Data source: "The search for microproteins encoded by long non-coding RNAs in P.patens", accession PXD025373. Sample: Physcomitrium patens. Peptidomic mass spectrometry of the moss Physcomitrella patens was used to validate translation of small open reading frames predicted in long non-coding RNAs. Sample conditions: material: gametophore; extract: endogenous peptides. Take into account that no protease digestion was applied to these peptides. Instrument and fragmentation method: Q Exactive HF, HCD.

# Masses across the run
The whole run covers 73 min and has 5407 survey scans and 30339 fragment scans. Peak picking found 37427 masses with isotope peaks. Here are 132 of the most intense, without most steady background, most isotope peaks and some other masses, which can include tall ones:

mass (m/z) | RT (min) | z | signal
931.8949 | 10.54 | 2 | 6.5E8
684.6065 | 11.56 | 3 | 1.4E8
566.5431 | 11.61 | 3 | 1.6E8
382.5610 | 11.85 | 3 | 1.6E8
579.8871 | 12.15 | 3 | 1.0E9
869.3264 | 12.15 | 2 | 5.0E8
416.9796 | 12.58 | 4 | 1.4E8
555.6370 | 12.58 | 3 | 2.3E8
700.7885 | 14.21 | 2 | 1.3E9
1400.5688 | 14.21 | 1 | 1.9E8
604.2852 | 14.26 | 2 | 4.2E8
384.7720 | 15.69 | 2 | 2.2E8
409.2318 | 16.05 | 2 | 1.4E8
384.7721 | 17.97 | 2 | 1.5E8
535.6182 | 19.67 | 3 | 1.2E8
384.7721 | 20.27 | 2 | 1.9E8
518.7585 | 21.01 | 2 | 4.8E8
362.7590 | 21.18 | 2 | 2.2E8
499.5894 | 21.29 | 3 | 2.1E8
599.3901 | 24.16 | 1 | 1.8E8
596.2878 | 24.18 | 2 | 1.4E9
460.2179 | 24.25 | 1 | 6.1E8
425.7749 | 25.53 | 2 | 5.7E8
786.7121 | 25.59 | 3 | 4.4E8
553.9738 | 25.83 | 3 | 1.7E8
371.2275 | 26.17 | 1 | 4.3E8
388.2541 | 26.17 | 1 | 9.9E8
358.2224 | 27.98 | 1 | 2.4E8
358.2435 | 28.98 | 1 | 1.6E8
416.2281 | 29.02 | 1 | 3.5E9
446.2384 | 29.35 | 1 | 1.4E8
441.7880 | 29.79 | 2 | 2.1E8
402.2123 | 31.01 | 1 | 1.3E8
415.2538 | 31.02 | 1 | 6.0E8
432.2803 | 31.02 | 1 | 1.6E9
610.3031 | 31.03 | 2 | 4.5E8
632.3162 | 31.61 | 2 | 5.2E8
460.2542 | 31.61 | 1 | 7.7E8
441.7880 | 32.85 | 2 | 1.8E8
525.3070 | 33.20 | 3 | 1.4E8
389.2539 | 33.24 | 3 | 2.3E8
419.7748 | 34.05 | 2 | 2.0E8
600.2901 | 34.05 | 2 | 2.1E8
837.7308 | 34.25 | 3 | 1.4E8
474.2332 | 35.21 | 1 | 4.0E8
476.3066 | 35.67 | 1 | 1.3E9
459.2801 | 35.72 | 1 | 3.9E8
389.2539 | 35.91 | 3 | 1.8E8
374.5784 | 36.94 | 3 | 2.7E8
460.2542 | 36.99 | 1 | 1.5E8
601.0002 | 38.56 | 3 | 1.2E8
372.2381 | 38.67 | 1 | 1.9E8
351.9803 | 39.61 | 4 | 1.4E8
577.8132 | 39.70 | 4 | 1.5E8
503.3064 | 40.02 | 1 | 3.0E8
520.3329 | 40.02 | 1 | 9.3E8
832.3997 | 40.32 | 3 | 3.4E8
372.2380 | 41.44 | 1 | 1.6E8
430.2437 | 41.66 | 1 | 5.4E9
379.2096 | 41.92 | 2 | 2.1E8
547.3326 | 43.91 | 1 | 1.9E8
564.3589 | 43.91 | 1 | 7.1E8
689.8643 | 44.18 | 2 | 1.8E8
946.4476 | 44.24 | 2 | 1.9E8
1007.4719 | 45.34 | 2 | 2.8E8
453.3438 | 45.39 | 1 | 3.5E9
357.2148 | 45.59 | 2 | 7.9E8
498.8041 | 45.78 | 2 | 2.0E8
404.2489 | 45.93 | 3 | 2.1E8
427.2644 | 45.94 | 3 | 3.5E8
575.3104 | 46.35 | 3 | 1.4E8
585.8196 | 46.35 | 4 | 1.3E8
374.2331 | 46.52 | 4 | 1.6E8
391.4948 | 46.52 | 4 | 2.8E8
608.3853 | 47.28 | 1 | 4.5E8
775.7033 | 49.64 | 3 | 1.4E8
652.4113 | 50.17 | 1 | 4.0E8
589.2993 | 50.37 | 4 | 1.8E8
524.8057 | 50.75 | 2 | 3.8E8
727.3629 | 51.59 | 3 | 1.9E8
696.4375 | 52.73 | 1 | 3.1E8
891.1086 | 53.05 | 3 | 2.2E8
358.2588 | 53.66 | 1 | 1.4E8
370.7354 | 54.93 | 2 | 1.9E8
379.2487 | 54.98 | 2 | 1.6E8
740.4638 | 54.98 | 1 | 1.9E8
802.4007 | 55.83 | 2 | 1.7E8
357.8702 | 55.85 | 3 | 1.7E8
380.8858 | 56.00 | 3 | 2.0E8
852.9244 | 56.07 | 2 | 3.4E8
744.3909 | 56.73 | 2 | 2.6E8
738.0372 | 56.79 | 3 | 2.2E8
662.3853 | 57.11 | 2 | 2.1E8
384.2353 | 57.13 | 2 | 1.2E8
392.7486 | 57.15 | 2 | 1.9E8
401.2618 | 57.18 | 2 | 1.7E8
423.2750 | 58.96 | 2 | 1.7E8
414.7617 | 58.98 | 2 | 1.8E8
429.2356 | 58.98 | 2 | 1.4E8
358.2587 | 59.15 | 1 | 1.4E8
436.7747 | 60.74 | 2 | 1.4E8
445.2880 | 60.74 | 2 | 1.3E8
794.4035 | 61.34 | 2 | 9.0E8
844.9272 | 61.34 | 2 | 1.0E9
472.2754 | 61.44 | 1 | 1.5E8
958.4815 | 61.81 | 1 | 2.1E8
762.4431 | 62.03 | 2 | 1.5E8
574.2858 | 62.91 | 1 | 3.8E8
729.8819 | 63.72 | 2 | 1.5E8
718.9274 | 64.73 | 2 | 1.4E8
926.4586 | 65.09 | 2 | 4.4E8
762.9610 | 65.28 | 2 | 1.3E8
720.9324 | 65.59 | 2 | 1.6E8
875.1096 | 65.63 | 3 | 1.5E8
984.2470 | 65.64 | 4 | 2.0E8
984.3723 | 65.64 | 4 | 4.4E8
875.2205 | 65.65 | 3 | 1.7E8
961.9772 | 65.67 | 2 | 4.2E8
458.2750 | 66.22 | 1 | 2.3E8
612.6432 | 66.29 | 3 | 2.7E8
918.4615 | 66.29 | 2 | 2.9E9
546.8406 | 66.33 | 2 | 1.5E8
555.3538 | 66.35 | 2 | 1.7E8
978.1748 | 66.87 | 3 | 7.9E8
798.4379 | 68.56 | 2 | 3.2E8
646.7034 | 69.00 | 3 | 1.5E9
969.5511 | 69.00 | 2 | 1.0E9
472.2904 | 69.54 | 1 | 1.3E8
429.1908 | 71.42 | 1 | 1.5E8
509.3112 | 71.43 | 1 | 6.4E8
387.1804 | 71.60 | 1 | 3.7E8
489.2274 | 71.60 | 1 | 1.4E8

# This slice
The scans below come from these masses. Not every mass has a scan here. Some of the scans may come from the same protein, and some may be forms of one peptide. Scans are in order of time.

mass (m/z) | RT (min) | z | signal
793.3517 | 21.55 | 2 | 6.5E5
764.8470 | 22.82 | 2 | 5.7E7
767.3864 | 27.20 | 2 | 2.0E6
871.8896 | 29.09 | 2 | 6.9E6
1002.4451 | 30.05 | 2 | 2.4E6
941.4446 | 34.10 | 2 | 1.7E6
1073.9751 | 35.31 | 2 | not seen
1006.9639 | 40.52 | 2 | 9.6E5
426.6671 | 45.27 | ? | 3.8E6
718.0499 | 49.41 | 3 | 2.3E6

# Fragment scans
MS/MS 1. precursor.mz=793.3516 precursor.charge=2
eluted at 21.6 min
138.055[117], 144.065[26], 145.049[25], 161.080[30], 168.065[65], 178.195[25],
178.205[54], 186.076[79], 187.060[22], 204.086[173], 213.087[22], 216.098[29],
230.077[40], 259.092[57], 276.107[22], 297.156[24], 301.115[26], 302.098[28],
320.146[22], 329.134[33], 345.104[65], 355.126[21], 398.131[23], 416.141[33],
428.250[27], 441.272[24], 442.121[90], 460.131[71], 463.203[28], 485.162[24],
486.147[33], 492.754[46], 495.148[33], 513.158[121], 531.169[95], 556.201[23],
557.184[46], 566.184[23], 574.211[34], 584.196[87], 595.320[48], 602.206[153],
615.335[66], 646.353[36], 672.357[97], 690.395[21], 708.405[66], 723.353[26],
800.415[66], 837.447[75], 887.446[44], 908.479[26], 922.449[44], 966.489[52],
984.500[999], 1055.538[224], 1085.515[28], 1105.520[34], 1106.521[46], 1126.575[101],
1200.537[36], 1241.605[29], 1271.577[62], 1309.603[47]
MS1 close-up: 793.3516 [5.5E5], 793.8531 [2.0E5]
Call: GGDDDAAPSGAGPKIEE (firm)
From: Uncharacterized protein (LOC112279602, A9TWR9)
What each peak is:
- int(SGA), 216.098
- b3, 230.077
- y2-H2O, 259.092
- int(DDA), 302.098
- b4, 345.104
- b5-H2O, 442.121
- b5, 460.131
- y10^2+, 492.754
- b6-H2O, 513.158
- b6, 531.169
- a7, 574.211
- b7-H2O, 584.196
- b7, 602.206
- y5, 615.335
- y6, 672.357
- y8, 800.415
- y9, 887.446
- y10-H2O, 966.489
- y10, 984.500
- y11, 1055.538
- y12, 1126.575
- y13, 1241.605
- b15, 1309.603

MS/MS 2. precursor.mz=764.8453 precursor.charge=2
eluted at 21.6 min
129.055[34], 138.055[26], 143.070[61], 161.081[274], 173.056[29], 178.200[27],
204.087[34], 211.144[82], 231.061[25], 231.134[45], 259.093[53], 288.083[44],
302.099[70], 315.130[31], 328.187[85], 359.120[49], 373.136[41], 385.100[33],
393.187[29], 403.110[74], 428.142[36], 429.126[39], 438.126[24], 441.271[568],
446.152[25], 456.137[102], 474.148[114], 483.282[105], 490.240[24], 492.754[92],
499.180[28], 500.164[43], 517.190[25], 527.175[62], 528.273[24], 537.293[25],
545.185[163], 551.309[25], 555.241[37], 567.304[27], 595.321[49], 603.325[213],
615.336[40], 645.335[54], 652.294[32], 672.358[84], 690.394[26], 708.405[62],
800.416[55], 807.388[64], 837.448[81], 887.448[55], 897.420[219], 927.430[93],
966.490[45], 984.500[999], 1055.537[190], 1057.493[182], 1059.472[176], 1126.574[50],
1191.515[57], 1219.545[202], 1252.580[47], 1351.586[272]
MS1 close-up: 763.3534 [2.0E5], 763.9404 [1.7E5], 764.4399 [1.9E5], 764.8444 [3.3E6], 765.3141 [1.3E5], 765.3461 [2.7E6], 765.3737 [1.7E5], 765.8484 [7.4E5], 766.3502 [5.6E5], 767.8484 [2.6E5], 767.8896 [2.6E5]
Relative to scan 1, the neutral mass is about 57.01 Da lighter. Shared peaks include that scan's y5, y6, y8, y9, y10, y10^2+, y11 and y12. Shifted by that mass: that scan's b5 to 403.110 (b4 here), b6 to 474.148 (b5 here), b7 to 545.185 (b6 here), b15 to 1252.580 (b14 here).
Call: GDDDAAPSGAGPKIEE (firm)
From: Uncharacterized protein (LOC112279602, A9TWR9)
What each peak is:
- b2, 173.056
- y2-H2O, 259.093
- b3, 288.083
- int(DDA), 302.099
- int(DDAA), 373.136
- b4-H2O, 385.100
- b4, 403.110
- a5, 446.152
- b5-H2O, 456.137
- b5, 474.148
- y10^2+, 492.754
- a6, 517.190
- b6-H2O, 527.175
- y11^2+, 528.273
- b6, 545.185
- y5, 615.336
- y6, 672.358
- y8, 800.416
- y9, 887.448
- y10-H2O, 966.490
- y10, 984.500
- y11, 1055.537
- y12, 1126.574
- b14, 1252.580

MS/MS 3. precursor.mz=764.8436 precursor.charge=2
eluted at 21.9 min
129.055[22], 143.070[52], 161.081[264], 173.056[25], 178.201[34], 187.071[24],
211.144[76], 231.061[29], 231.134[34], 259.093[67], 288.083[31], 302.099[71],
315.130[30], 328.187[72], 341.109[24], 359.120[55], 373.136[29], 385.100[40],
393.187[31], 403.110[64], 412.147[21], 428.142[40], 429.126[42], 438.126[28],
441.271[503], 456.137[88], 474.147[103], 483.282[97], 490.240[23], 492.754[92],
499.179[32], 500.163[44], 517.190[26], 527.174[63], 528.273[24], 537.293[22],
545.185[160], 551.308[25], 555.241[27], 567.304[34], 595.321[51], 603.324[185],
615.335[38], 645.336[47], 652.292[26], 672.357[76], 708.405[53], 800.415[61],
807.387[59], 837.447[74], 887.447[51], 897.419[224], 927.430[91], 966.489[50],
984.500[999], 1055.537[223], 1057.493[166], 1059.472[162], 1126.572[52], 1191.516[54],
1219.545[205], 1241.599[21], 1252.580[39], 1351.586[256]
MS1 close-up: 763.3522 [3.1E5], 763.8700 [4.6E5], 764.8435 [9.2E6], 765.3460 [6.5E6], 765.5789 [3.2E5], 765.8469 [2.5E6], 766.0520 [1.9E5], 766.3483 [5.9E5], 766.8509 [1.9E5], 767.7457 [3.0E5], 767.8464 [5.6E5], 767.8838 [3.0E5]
The same precursor as scan 2 and at about the same time. Shared peaks include that scan's y6, y8, y9, y10, y10^2+, y11, y11^2+ and y12.
Call: GDDDAAPSGAGPKIEE (firm)
From: Uncharacterized protein (LOC112279602, A9TWR9)
What each peak is:
- b2, 173.056
- int(DA), 187.071
- int(DD), 231.061
- y2-H2O, 259.093
- b3, 288.083
- int(DDA), 302.099
- int(DDAA), 373.136
- b4-H2O, 385.100
- b4, 403.110
- b5-H2O, 456.137
- b5, 474.147
- y10^2+, 492.754
- a6, 517.190
- b6-H2O, 527.174
- y11^2+, 528.273
- b6, 545.185
- y5, 615.335
- y6, 672.357
- y8, 800.415
- y9, 887.447
- y10-H2O, 966.489
- y10, 984.500
- y11, 1055.537
- y12, 1126.572
- y13, 1241.599
- b14, 1252.580

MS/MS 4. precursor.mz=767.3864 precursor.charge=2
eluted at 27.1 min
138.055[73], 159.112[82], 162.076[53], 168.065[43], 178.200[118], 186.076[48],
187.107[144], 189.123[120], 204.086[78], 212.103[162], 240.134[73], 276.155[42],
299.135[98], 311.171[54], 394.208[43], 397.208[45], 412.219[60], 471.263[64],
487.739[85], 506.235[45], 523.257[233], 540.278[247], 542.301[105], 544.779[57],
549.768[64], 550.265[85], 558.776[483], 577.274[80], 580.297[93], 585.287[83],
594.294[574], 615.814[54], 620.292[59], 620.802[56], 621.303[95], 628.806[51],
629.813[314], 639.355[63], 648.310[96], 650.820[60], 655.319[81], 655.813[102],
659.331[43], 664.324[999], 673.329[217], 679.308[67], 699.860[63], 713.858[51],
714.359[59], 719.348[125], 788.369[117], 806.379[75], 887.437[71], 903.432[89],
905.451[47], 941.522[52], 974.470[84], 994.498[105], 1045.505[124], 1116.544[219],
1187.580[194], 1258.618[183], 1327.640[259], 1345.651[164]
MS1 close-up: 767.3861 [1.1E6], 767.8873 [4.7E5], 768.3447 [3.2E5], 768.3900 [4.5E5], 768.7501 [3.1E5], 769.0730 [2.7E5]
Call: PNSLQPHEAAAAASVA (firm)
From: ribose-phosphate diphosphokinase (LOC112292457, A0A2K1JDV8)
What each peak is:
- int(SV-CO), 159.112
- int(SV), 187.107
- y2, 189.123
- b2, 212.103
- y3, 276.155
- b3, 299.135
- b4-H2O, 394.208
- b4, 412.219
- b9^2+, 487.739
- int(PHEAA), 506.235
- b10^2+, 523.257
- b5, 540.278
- b11-H2O^2+, 549.768
- b11-NH3^2+, 550.265
- b11^2+, 558.776
- int(PHEAAA), 577.274
- b12-H2O^2+, 585.287
- b12^2+, 594.294
- b13-H2O^2+, 620.802
- b13-NH3^2+, 621.303
- b13^2+, 629.813
- b14-H2O^2+, 664.324
- b14^2+, 673.329
- b15-H2O^2+, 713.858
- b15-H2O^2+ isotope, 714.359
- b8, 903.432
- b9, 974.470
- y11, 994.498
- b10, 1045.505
- b11, 1116.544
- b12, 1187.580
- b13, 1258.618
- b14-H2O, 1327.640
- b14, 1345.651

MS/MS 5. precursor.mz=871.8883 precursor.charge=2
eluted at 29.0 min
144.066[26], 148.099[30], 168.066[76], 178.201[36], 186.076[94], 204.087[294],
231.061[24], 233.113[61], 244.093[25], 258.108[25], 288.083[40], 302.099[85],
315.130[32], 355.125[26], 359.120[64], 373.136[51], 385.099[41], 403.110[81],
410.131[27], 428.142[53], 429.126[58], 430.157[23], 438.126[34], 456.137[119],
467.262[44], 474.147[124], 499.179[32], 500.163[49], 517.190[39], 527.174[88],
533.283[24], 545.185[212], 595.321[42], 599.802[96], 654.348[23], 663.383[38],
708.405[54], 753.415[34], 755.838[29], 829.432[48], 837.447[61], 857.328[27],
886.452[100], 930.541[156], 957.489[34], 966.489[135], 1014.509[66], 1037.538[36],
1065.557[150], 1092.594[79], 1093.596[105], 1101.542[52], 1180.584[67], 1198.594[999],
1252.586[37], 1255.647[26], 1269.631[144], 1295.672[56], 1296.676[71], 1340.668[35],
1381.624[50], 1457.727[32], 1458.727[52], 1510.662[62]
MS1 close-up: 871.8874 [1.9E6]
Against scan 2, the neutral mass is about 214.09 Da heavier. The peaks in common include scan 2's b3, b4, b5, b6 and b14. Moved by the same mass: that scan's y5 to 829.432 (y7 here), y6 to 886.452 (y8 here), y8 to 1014.509 (y10 here), y9 to 1101.542 (y11 here), y10 to 1198.594 (y12 here).
Call: GDDDAAPSGAGPKIEEVD (firm)
From: Uncharacterized protein (LOC112279602, A9TWR9)
What each peak is:
- int(DD), 231.061
- y2, 233.113
- int(DAA), 258.108
- b3, 288.083
- int(DDA), 302.099
- int(DDAA), 373.136
- b4-H2O, 385.099
- b4, 403.110
- b5-H2O, 456.137
- b5, 474.147
- a6, 517.190
- b6-H2O, 527.174
- b6, 545.185
- y12^2+, 599.802
- b16^2+, 755.838
- y7, 829.432
- b10, 857.328
- y8, 886.452
- y9, 957.489
- y10, 1014.509
- y11, 1101.542
- y12-H2O, 1180.584
- y12, 1198.594
- b14, 1252.586
- y13, 1269.631
- y14, 1340.668
- b15, 1381.624
- b16, 1510.662

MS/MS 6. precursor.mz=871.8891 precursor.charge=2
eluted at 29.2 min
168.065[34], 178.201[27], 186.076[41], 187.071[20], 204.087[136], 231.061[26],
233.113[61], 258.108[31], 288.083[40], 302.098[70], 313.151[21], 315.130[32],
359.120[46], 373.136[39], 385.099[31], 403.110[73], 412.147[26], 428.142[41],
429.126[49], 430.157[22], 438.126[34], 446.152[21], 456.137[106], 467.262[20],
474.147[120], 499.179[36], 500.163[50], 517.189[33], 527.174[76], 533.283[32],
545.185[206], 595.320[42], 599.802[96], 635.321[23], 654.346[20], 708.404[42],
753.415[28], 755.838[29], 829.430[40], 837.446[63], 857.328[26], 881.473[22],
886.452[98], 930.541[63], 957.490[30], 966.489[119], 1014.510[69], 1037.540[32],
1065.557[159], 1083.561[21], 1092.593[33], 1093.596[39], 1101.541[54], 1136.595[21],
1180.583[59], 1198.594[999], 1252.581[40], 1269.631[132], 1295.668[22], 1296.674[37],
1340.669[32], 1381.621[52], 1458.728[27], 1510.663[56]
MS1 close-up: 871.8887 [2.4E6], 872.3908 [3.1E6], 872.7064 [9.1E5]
The same precursor as scan 5 and at about the same time. Shared peaks include scan 5's y8, y9, y10, y11, y12, y12^2+, y13 and y14.
Call: GDDDAAPSGAGPKIEEVD (firm)
From: Uncharacterized protein (LOC112279602, A9TWR9)
What each peak is:
- int(DA), 187.071
- int(DD), 231.061
- y2, 233.113
- int(DAA), 258.108
- b3, 288.083
- int(DDA), 302.098
- int(APSG), 313.151
- int(DDAA), 373.136
- b4-H2O, 385.099
- b4, 403.110
- a5, 446.152
- b5-H2O, 456.137
- b5, 474.147
- a6, 517.189
- b6-H2O, 527.174
- b6, 545.185
- y12^2+, 599.802
- y13^2+, 635.321
- b16^2+, 755.838
- y7, 829.430
- b10, 857.328
- y8, 886.452
- y9, 957.490
- y10, 1014.510
- y11, 1101.541
- y12-H2O, 1180.583
- y12, 1198.594
- b14, 1252.581
- y13, 1269.631
- y14, 1340.669
- b15, 1381.621
- b16, 1510.663

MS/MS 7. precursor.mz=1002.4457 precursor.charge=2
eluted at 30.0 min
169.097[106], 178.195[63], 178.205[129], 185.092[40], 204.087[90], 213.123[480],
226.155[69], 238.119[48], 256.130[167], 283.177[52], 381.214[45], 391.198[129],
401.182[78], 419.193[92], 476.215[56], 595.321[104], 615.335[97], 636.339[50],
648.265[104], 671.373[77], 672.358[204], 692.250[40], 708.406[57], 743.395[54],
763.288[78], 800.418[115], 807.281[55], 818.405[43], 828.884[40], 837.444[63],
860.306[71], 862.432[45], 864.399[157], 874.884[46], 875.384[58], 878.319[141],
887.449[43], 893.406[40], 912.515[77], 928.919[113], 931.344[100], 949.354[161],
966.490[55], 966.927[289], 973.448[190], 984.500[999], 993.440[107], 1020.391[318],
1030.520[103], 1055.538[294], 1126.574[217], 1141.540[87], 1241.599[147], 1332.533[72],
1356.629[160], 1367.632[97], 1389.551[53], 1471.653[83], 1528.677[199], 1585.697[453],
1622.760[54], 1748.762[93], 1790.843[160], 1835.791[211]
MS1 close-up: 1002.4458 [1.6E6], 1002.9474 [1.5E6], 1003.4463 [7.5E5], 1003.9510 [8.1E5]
Compared with scan 1, the neutral mass is about 418.19 Da heavier. The peaks in common include that scan's y5, y6, y8, y9, y10, y11, y12 and y13. Moved by the same mass: that scan's b3 to 648.265 (b7 here), b4 to 763.288 (b8 here), b5 to 878.319 (b9 here), b6 to 949.354 (b10 here), b7 to 1020.391 (b11 here).
Call: APSYGGDDDAAPSGAGPKIEE (firm)
From: Uncharacterized protein (LOC112279602, A9TWR9)
What each peak is:
- b2, 169.097
- int(PS), 185.092
- int(PK), 226.155
- b3-H2O, 238.119
- b3, 256.130
- int(GPK), 283.177
- a4, 391.198
- b4-H2O, 401.182
- b4, 419.193
- b5, 476.215
- y5, 615.335
- b7, 648.265
- y6, 672.358
- y7, 743.395
- b8, 763.288
- y8, 800.418
- b9-H2O, 860.306
- b19^2+, 864.399
- y18^2+, 874.884
- y18^2+ isotope, 875.384
- b9, 878.319
- y9, 887.449
- b20^2+, 928.919
- b10-H2O, 931.344
- b10, 949.354
- y10-H2O, 966.490
- y20^2+, 966.927
- y10, 984.500
- p-H2O^2+, 993.440
- b11, 1020.391
- y11, 1055.538
- y12, 1126.574
- y13, 1241.599
- b15, 1332.533
- y14, 1356.629
- b16, 1389.551
- y15, 1471.653
- y16, 1528.677
- y17, 1585.697
- y18, 1748.762
- y19, 1835.791

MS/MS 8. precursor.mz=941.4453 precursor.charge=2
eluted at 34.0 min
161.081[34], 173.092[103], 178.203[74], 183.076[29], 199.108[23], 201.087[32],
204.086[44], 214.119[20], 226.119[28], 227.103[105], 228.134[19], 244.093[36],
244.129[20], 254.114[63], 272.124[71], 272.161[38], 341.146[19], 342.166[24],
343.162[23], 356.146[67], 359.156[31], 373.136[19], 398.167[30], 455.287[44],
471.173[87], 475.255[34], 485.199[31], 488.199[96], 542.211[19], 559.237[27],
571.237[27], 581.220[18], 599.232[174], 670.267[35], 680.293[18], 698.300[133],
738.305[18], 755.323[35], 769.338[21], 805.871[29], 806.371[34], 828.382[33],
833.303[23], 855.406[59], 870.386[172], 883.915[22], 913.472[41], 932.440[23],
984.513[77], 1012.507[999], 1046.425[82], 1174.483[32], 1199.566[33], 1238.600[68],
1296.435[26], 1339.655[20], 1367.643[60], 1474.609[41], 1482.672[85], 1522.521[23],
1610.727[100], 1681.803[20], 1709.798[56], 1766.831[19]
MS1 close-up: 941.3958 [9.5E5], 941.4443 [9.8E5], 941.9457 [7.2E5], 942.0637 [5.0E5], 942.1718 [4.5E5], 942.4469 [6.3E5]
Call: AAAAEERELAPEEDQVGP (firm)
From: DNA/RNA-binding protein Alba-like domain-containing protein (LOC112290063, A9SRM2)
What each peak is:
- y2, 173.092
- int(AE-H2O), 183.076
- int(PE-CO), 199.108
- int(AE), 201.087
- b3, 214.119
- int(PE), 227.103
- int(QV), 228.134
- int(DQ), 244.093
- int(AAE-H2O), 254.114
- int(AAE), 272.124
- y3, 272.161
- int(DQV), 343.162
- int(PEE), 356.146
- int(EDQ), 373.136
- int(PEED), 471.173
- int(PEEDQ), 599.232
- int(PEEDQV), 698.300
- y7-H2O, 755.323
- b15^2+, 805.871
- b15^2+ isotope, 806.371
- b8, 828.382
- b16^2+, 855.406
- y8, 870.386
- b17^2+, 883.915
- p-H2O^2+, 932.440
- a10, 984.513
- b10, 1012.507
- b12, 1238.600
- y12, 1339.655
- b13, 1367.643
- b14, 1482.672
- b15, 1610.727
- a16, 1681.803
- b16, 1709.798
- b17, 1766.831

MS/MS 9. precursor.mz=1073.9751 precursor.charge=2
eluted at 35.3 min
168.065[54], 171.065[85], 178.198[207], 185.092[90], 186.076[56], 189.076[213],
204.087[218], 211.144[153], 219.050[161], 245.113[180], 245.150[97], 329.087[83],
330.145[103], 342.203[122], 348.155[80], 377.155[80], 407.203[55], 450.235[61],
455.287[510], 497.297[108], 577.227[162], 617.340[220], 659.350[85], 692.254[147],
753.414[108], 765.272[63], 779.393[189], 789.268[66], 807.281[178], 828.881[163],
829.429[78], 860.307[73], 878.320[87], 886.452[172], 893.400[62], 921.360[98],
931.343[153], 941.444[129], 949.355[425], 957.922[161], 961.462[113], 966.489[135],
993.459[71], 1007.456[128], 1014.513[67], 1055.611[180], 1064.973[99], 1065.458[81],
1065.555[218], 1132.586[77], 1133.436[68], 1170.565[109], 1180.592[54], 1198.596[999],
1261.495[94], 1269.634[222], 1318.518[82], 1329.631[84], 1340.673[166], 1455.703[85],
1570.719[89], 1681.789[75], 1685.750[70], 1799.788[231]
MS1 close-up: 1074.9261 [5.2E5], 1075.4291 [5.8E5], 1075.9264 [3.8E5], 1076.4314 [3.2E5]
Relative to scan 6, this peptide measures about 404.17 Da heavier. The peaks in common include that scan's y7, y8, y10, y12, y13 and y14. Moved by the same mass: that scan's b3 to 692.254 (b7 here), b4 to 807.281 (b8 here), b5 to 878.320 (b9 here), b6 to 949.355 (b10 here), b10 to 1261.495 (b14 here).
Call: PSYGGDDDAAPSGAGPKIEEVD (firm)
From: Uncharacterized protein (LOC112279602, A9TWR9)
What each peak is:
- b2, 185.092
- b3-H2O, 330.145
- b3, 348.155
- b6, 577.227
- b7, 692.254
- b8-H2O, 789.268
- b8, 807.281
- b18^2+, 828.881
- y7, 829.429
- b9-H2O, 860.307
- b9, 878.320
- y8, 886.452
- b19^2+, 893.400
- a10, 921.360
- b10-H2O, 931.343
- b10, 949.355
- b20^2+, 957.922
- b21^2+, 1007.456
- y10, 1014.513
- p-H2O^2+, 1064.973
- p-NH3^2+, 1065.458
- b12, 1133.436
- y12-H2O, 1180.592
- y12, 1198.596
- b14, 1261.495
- y13, 1269.634
- b15, 1318.518
- y14, 1340.673
- y15, 1455.703
- y16, 1570.719
- y17, 1685.750
- y19, 1799.788

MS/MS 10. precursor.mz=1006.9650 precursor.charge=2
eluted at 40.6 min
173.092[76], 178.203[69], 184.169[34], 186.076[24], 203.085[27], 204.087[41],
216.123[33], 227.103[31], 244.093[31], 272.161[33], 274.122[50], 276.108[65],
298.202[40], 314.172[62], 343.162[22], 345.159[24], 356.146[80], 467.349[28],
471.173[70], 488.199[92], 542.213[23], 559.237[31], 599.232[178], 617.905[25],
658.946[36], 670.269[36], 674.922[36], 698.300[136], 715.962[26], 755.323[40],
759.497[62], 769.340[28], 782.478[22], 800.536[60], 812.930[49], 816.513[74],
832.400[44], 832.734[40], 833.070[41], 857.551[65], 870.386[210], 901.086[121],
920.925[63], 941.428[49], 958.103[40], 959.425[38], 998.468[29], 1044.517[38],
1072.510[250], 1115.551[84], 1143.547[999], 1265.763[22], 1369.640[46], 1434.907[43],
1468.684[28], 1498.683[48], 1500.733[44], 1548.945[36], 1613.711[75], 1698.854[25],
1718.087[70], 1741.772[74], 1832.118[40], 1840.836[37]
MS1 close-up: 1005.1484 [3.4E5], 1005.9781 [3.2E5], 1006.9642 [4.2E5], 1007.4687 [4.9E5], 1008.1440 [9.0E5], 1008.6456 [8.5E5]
Compared with scan 8, this peptide measures about 131.04 Da heavier. Shared peaks include that scan's y2, y3 and y8. Moved by the same mass: that scan's b3 to 345.159 (b4 here), b8 to 959.425 (b9 here), b10 to 1143.547 (b11 here), b12 to 1369.640 (b13 here), b13 to 1498.683 (b14 here).
Call: MAAAAEERELAPEEDQVGP (firm)
From: DNA/RNA-binding protein Alba-like domain-containing protein (LOC112290063, A9SRM2)
What each peak is:
- y2, 173.092
- b2, 203.085
- int(PE), 227.103
- int(DQ), 244.093
- y3, 272.161
- b3, 274.122
- int(ELA), 314.172
- int(DQV), 343.162
- b4, 345.159
- int(PEE), 356.146
- int(PEED), 471.173
- int(PEEDQ), 599.232
- int(PEEDQV), 698.300
- y7-H2O, 755.323
- y8, 870.386
- b17^2+, 920.925
- y9, 941.428
- b9, 959.425
- a10, 1044.517
- b10, 1072.510
- a11, 1115.551
- b11, 1143.547
- b13, 1369.640
- y13, 1468.684
- b14, 1498.683
- b15, 1613.711
- b16, 1741.772
- b17, 1840.836

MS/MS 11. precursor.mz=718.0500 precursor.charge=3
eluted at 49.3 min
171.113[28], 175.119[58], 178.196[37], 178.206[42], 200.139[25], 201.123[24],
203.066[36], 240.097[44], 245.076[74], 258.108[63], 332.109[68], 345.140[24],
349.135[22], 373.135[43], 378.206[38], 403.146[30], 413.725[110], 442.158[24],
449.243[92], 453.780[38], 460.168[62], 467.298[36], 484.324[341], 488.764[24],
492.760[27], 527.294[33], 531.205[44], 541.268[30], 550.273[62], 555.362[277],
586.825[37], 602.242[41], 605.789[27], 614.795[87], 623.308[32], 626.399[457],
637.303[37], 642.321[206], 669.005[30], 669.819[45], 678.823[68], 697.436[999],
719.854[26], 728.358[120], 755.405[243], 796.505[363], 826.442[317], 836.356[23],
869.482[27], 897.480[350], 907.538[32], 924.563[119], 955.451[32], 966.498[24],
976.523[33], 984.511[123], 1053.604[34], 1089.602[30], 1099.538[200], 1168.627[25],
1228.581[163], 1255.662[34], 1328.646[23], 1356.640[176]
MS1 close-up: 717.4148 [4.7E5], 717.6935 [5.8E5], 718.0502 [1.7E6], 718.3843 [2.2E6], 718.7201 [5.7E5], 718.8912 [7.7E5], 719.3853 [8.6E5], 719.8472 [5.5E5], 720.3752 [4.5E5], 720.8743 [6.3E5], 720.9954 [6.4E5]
Call: RAGELDIAASDEQVAAAPLVR (firm)
From: Chalcone synthase (LOC112276928, A0A2K1IH78)
What each peak is:
- int(VA), 171.113
- y1, 175.119
- int(SD), 203.066
- int(EQ-H2O), 240.097
- int(DE), 245.076
- int(EQ), 258.108
- int(SDE), 332.109
- int(AASD), 345.140
- int(DEQ), 373.135
- b7^2+, 378.206
- int(ASDE), 403.146
- b8^2+, 413.725
- b9^2+, 449.243
- int(SDEQ), 460.168
- y4-NH3, 467.298
- y4, 484.324
- b10^2+, 492.760
- b5, 527.294
- b11-H2O^2+, 541.268
- b11^2+, 550.273
- y5, 555.362
- b12-H2O^2+, 605.789
- b12^2+, 614.795
- y6, 626.399
- b6, 642.321
- b13-H2O^2+, 669.819
- b13^2+, 678.823
- y7, 697.436
- b14^2+, 728.358
- b7, 755.405
- y8, 796.505
- b8, 826.442
- a9, 869.482
- b9, 897.480
- y9-NH3, 907.538
- y9, 924.563
- b10-H2O, 966.498
- b10, 984.511
- y10, 1053.604
- b11, 1099.538
- y11, 1168.627
- b12, 1228.581
- y12, 1255.662
- a13, 1328.646
- b13, 1356.640

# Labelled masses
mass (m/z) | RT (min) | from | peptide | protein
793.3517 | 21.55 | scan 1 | GGDDDAAPSGAGPKIEE | Uncharacterized protein (A9TWR9)
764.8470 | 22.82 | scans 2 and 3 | GDDDAAPSGAGPKIEE | Uncharacterized protein (A9TWR9)
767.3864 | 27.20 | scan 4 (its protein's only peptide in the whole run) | PNSLQPHEAAAAASVA | ribose-phosphate diphosphokinase (A0A2K1JDV8) (rests on one peptide)
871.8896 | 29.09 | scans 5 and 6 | GDDDAAPSGAGPKIEEVD | Uncharacterized protein (A9TWR9)
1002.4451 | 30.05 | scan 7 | APSYGGDDDAAPSGAGPKIEE | Uncharacterized protein (A9TWR9)
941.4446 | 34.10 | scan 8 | AAAAEERELAPEEDQVGP | DNA/RNA-binding protein Alba-like domain-containing protein (A9SRM2)
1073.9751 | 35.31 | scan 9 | PSYGGDDDAAPSGAGPKIEEVD | Uncharacterized protein (A9TWR9)
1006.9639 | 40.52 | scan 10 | MAAAAEERELAPEEDQVGP | DNA/RNA-binding protein Alba-like domain-containing protein (A9SRM2)
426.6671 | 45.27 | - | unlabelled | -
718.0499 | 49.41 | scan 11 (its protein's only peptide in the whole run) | RAGELDIAASDEQVAAAPLVR | Chalcone synthase (A0A2K1IH78) (rests on one peptide)

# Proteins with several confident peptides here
- Scans 1, 2, 3, 5, 6, 7 and 9: 5 peptides of Uncharacterized protein (LOC112279602, A9TWR9). These scans cover residues 628-650 of its 650 residues.
- Scans 8 and 10: 2 peptides of DNA/RNA-binding protein Alba-like domain-containing protein (LOC112290063, A9SRM2). These scans cover residues 113-131 of its 131 residues.